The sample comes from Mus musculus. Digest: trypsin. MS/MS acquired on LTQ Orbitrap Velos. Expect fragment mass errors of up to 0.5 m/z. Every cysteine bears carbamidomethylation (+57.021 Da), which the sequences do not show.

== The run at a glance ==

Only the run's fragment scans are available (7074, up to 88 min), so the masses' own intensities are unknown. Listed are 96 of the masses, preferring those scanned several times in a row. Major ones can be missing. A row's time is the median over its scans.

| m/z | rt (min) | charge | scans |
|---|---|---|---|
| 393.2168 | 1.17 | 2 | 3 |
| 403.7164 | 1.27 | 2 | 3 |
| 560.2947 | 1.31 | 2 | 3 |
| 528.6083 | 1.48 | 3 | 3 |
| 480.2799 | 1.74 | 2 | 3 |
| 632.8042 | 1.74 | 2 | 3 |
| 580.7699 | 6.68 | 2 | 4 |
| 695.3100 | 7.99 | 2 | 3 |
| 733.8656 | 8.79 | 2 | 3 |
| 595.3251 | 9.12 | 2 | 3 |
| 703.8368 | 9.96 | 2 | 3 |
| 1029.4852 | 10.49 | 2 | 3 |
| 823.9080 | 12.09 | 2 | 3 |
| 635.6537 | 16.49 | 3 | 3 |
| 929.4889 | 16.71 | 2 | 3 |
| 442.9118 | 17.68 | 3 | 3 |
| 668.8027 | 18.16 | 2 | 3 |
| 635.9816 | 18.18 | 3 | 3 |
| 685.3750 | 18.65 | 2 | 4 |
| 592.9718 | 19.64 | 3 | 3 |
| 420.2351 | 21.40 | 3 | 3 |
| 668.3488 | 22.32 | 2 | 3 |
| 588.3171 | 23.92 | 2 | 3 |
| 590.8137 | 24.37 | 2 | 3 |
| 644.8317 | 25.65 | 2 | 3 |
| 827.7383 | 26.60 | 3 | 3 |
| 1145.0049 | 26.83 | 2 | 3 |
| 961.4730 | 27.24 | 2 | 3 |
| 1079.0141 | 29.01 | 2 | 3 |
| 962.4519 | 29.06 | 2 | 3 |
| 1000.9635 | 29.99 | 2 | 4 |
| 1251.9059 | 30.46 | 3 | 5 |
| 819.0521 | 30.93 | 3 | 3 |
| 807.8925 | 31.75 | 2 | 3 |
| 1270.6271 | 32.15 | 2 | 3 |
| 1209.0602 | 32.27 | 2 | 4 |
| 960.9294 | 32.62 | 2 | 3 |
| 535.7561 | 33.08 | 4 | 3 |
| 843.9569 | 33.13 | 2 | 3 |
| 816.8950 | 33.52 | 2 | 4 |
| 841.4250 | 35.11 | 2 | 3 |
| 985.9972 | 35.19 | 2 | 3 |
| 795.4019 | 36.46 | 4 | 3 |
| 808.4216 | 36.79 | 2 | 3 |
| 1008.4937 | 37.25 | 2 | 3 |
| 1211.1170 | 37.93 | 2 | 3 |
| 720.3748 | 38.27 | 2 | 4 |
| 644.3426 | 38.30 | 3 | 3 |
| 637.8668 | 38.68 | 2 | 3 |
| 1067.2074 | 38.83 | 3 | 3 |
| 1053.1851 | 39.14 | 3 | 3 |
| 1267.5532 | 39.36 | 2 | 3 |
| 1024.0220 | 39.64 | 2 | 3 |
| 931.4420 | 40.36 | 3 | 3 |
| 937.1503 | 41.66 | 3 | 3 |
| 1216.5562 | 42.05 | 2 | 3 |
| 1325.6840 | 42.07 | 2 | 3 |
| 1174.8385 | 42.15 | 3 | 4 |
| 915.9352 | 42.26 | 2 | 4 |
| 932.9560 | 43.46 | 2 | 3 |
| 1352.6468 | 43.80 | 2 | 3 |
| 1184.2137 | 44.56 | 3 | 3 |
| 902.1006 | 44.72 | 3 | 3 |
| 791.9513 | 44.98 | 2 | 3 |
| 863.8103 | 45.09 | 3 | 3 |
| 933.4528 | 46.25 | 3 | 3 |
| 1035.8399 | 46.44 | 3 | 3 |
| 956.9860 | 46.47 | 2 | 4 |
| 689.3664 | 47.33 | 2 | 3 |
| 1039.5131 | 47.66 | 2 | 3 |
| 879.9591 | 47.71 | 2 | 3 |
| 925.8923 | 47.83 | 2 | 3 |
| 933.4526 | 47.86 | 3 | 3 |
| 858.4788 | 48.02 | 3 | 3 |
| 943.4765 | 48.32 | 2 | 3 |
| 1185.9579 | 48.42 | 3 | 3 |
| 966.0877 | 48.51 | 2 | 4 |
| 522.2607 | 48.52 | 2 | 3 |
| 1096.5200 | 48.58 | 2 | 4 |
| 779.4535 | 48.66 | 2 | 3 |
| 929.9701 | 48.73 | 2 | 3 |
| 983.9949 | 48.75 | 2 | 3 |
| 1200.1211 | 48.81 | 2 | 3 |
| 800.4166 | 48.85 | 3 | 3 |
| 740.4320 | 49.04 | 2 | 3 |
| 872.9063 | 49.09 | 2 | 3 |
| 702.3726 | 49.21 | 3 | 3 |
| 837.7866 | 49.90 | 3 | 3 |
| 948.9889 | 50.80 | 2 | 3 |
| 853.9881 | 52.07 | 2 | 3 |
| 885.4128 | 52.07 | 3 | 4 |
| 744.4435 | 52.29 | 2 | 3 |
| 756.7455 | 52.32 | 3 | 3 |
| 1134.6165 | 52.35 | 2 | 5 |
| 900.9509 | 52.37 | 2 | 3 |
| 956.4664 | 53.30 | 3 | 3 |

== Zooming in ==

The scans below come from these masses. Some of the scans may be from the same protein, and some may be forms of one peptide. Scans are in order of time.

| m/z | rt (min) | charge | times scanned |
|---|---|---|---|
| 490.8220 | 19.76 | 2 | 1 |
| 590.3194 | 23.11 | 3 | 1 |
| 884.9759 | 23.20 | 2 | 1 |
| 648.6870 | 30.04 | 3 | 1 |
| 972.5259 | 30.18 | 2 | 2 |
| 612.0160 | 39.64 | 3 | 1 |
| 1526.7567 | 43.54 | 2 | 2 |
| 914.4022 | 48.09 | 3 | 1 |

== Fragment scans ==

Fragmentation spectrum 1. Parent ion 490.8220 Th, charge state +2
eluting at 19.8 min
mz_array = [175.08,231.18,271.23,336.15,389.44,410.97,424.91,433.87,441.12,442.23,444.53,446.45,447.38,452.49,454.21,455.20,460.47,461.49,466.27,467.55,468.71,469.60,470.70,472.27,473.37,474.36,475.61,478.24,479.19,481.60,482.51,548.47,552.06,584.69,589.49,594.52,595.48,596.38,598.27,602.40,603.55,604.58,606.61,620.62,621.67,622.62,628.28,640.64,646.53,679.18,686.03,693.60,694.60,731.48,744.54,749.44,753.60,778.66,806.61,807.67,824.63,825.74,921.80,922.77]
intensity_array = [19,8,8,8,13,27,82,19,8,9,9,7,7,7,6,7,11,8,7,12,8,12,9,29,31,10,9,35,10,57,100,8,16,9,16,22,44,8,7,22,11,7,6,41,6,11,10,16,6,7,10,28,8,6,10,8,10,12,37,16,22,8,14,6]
Peptide call: RALPGVVLR
Assignment confidence: 99%
Competing matches: none close
From: Retinol-binding protein 3 (Rbp3, P49194)
Explained peaks: 481.60 (precursor-H2O++), 806.61 (b8), 693.60 (b7), 824.63 (y8), 594.52 (b6), 175.08 (y1), 807.67 (b8 isotope), 640.64 (y6), 778.66 (a8), 753.60 (y7), 825.74 (y8 isotope), 694.60 (b7 isotope), 271.23 (y2-NH3)

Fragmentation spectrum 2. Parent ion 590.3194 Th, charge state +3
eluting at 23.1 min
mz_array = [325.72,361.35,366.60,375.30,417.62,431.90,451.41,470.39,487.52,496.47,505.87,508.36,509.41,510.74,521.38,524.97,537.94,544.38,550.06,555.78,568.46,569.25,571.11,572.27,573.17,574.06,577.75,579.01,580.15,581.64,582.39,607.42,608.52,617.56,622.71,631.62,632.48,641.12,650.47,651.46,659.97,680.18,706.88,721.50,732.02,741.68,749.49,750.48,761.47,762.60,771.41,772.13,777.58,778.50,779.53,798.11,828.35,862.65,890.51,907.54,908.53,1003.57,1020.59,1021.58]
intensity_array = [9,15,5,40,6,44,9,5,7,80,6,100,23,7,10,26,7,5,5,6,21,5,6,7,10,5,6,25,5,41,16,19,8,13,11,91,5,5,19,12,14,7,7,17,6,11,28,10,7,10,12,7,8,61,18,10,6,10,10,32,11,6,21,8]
Peptide call: NIRHEVLEGNVGYLR
Assignment confidence: 99%
Competing matches: none close
From: Retinol-binding protein 3 (Rbp3, P49194)
Explained peaks: 508.36 (y4), 631.62 (b11++), 496.47 (b8++), 778.50 (y7), 431.90 (b7++), 581.64 (b10++), 375.30 (b6++), 907.54 (y8), 749.49 (b6), 524.97 (b9++), 509.41 (y4 isotope), 1020.59 (y9), 650.47 (b5), 607.42 (y5), 779.53 (y7 isotope), 721.50 (y6), 361.35 (y6++), 659.97 (b12++), 771.41 (y13++), 908.53 (y8 isotope), 741.68 (b13++), 521.38 (b4), 750.48 (b6 isotope), 762.60 (y13-H2O++), 798.11 (b14++), 862.65 (b7), 890.51 (y8-NH3), 325.72 (b5++), 451.41 (y3), 1021.58 (y9 isotope), 608.52 (y5 isotope), 761.47 (y7-NH3), 1003.57 (y9-NH3)

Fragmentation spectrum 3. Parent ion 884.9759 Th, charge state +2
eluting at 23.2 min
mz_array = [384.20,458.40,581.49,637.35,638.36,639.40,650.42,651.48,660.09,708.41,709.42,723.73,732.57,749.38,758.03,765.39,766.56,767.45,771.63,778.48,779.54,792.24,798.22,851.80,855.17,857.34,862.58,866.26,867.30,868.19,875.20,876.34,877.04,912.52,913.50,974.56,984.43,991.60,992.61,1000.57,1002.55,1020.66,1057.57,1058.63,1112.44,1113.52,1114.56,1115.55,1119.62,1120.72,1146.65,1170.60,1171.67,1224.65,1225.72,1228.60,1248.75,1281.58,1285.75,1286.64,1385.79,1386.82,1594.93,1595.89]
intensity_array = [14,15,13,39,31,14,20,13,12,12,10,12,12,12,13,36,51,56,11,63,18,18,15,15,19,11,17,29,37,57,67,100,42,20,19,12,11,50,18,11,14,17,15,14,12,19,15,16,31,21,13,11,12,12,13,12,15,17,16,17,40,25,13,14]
Same neutral mass as scan 2, in a different charge state and at about the same time. Shared peaks include that scan's b5, b6, b7, b12++, b14++, y7, y9 and y13++.
Peptide call: NIRHEVLEGNVGYLR
Assignment confidence: 99%
Competing matches: none close
From: Retinol-binding protein 3 (Rbp3, P49194)
Explained peaks: 876.34 (precursor-H2O++), 778.48 (y7), 991.60 (b8), 1385.79 (y12), 1119.62 (y10), 1386.82 (y12 isotope), 1120.72 (y10 isotope), 650.42 (b5), 779.54 (y7 isotope), 992.61 (b8 isotope), 862.58 (b7), 1020.66 (y9), 1248.75 (y11), 798.22 (b14++), 1595.89 (b14 isotope), 384.20 (b3), 1002.55 (y9-H2O), 1594.93 (b14), 732.57 (b6-NH3 or b13-H2O++), 974.56 (b8-NH3), 749.38 (b6), 660.09 (b12++), 771.63 (y13++)

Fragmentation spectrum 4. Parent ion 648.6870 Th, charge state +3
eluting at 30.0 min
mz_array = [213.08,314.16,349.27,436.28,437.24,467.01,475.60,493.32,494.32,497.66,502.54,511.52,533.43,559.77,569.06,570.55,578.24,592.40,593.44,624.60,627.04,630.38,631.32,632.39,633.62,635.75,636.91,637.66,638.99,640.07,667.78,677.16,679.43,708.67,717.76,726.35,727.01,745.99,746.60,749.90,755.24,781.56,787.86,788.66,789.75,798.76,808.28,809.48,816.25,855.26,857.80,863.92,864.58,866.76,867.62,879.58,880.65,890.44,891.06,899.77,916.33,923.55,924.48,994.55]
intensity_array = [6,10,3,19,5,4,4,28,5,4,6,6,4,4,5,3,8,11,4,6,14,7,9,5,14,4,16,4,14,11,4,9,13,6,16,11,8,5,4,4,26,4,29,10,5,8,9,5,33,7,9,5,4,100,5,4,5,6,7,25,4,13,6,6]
Peptide call: IVTPGKGILAADESVGSMAK
Assignment confidence: 99%
Competing matches: none close
From: Fructose-bisphosphate aldolase C (Aldoc, P05063)
Explained peaks: 866.76 (y18++), 816.25 (y17++), 493.32 (y5), 755.24 (b16++), 899.77 (b19++), 436.28 (y4), 633.62 (b13++), 679.43 (y7), 923.55 (y9), 726.35 (b15++), 592.40 (y6), 314.16 (b3), 677.16 (b14++), 511.52 (b11++), 994.55 (y10), 924.48 (y9 isotope), 569.06 (b12++), 494.32 (y5 isotope), 437.24 (y4 isotope), 593.44 (y6 isotope), 533.43 (y11++), 879.58 (b9), 349.27 (y3)

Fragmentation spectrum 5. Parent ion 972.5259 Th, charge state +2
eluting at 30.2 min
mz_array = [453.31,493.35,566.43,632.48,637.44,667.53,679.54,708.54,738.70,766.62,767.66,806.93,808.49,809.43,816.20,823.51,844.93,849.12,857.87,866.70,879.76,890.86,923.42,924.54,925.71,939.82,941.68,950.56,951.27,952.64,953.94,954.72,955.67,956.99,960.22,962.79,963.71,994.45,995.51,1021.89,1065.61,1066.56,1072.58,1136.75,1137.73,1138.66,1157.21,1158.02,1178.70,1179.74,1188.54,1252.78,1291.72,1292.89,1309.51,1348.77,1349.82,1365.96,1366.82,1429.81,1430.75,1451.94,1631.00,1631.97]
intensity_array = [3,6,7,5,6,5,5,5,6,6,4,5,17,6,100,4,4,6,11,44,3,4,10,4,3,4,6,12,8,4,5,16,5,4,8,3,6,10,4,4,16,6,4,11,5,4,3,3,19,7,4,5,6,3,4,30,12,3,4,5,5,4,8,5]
The same neutral mass as scan 4, at another charge and at about the same time. Shared peaks include that scan's b9, y5, y7, y9, y10, y17++ and y18++.
Peptide call: IVTPGKGILAADESVGSMAK
Assignment confidence: 99%
Competing matches: none close
From: Fructose-bisphosphate aldolase C (Aldoc, P05063)
Explained peaks: 816.20 (y17++), 866.70 (y18++), 1348.77 (y14), 1178.70 (y12), 808.49 (y8), 1065.61 (y11), 1349.82 (y14 isotope), 950.56 (b10), 1136.75 (b12), 994.45 (y10), 923.42 (y9), 1631.00 (y17), 1179.74 (y12 isotope), 1066.56 (y11 isotope), 809.43 (y8 isotope), 1291.72 (y13), 963.71 (precursor-H2O++), 493.35 (y5), 766.62 (b8), 679.54 (y7), 1631.97 (y17 isotope), 1137.73 (b12 isotope), 995.51 (y10 isotope), 924.54 (y9 isotope), 1451.94 (b15), 879.76 (b9), 1292.89 (y13 isotope)

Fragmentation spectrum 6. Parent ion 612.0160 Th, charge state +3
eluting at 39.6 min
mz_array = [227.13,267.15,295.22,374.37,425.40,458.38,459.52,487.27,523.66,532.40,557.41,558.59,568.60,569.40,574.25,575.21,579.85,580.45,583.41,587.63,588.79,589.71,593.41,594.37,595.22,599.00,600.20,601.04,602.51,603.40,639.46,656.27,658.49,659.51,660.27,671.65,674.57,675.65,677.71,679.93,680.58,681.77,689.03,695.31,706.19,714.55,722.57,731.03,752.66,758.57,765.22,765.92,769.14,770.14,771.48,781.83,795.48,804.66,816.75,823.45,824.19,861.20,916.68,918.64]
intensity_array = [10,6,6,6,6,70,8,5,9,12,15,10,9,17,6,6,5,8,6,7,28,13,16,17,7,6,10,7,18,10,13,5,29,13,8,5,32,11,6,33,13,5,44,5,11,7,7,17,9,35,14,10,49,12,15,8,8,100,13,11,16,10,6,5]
Peptide call: LRIGQSNFFLTVPVSR
Assignment confidence: 99%
Competing matches: none close
From: Retinol-binding protein 3 (Rbp3, P49194)
Explained peaks: 458.38 (y4), 689.03 (b12++), 679.93 (b12-H2O++), 658.49 (y6), 588.79 (b10++), 771.48 (y7), 557.41 (y5), 659.51 (y6 isotope), 639.46 (b11++), 532.40 (b9++), 861.20 (y15++), 459.52 (y4 isotope), 916.68 (b8), 579.85 (b10-H2O++), 918.64 (y8)

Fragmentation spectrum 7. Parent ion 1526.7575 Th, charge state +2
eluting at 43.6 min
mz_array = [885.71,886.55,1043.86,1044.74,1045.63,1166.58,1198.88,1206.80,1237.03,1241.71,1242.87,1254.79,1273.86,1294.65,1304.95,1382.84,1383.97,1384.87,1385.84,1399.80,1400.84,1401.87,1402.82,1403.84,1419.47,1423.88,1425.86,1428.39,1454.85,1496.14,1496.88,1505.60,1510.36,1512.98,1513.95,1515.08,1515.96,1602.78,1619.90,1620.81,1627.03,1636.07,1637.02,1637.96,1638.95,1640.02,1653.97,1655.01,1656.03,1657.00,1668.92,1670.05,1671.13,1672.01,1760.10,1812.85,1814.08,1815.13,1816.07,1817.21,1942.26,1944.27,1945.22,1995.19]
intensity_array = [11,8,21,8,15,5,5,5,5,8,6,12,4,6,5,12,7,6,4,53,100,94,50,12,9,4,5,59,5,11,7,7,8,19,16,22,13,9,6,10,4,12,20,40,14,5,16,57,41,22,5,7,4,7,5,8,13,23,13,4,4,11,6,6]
Peptide call: SLGPLGGGGQTWEGSGVLPCVGTPAEQALEK
Assignment confidence: 60%
Competing matches: none close
From: Retinol-binding protein 3 (Rbp3, P49194), if the peptide is right
Explained peaks: 1399.80 (y13), 1043.86 (y10), 1637.02 (b18-NH3), 1512.98 (y14), 1653.97 (b18), 1513.95 (y14 isotope), 1382.84 (y13-NH3), 1636.07 (b18-H2O), 885.71 (y8), 1812.85 (y18), 1044.74 (y10 isotope), 886.55 (y8 isotope), 1383.97 (y13-NH3 isotope), 1668.92 (y16), 1942.26 (y19), 1423.88 (b16-H2O)

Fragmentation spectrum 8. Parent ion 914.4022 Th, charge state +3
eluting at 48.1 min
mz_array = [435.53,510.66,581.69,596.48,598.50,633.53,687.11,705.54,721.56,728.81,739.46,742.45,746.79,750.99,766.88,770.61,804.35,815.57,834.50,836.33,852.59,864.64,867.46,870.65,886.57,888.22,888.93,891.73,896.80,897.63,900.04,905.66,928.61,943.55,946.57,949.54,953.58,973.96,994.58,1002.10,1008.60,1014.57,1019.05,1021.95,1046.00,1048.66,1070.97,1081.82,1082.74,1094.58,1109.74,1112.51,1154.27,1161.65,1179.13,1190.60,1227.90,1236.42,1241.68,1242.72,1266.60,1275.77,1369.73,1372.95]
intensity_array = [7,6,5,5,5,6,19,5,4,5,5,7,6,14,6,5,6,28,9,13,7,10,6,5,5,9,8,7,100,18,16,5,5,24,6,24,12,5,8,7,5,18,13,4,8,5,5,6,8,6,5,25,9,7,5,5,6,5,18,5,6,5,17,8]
Peptide call: VDSGCWMLYEQPNFAGCQYFLR
Assignment confidence: 99%
Competing matches: none close
From: Gamma-crystallin E (Cryge, Q03740) (or a close relative)
Explained peaks: 896.80 (y14++), 815.57 (y13++), 949.54 (b8), 943.55 (y7), 687.11 (y11++), 1014.57 (y8), 1241.68 (b10), 1369.73 (b11), 900.04 (b15++), 750.99 (y12++), 836.33 (b7), 1019.05 (y16++), 953.58 (y15++), 864.64 (b14++), 1154.27 (b19++), 888.22 (y14-H2O++), 1372.95 (y11), 435.53 (y3), 1161.65 (y9), 1094.58 (b9-H2O), 598.50 (y4), 1008.60 (b17++), 886.57 (y6), 1242.72 (b10 isotope), 705.54 (b6), 928.61 (b16++), 1275.77 (y10)

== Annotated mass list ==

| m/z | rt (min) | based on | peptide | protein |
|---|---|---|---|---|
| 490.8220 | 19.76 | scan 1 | RALPGVVLR | Rbp3 |
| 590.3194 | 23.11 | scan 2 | NIRHEVLEGNVGYLR | Rbp3 |
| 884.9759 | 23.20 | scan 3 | NIRHEVLEGNVGYLR | Rbp3 |
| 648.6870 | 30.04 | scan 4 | IVTPGKGILAADESVGSMAK | Aldoc |
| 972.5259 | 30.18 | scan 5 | IVTPGKGILAADESVGSMAK | Aldoc |
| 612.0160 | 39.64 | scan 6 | LRIGQSNFFLTVPVSR | Rbp3 |
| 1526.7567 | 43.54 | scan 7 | SLGPLGGGGQTWEGSGVLPCVGTPAEQALEK (uncertain) | Rbp3, if the peptide is right |
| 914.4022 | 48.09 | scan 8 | VDSGCWMLYEQPNFAGCQYFLR | Cryge (or a close relative) |

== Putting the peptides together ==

- Scans 1, 2, 3 and 6: 3 peptides of Retinol-binding protein 3 (Rbp3, P49194). These scans cover residues 120-134, 269-284 and 324-332 of its 1234 residues. Scan 7 may belong here too.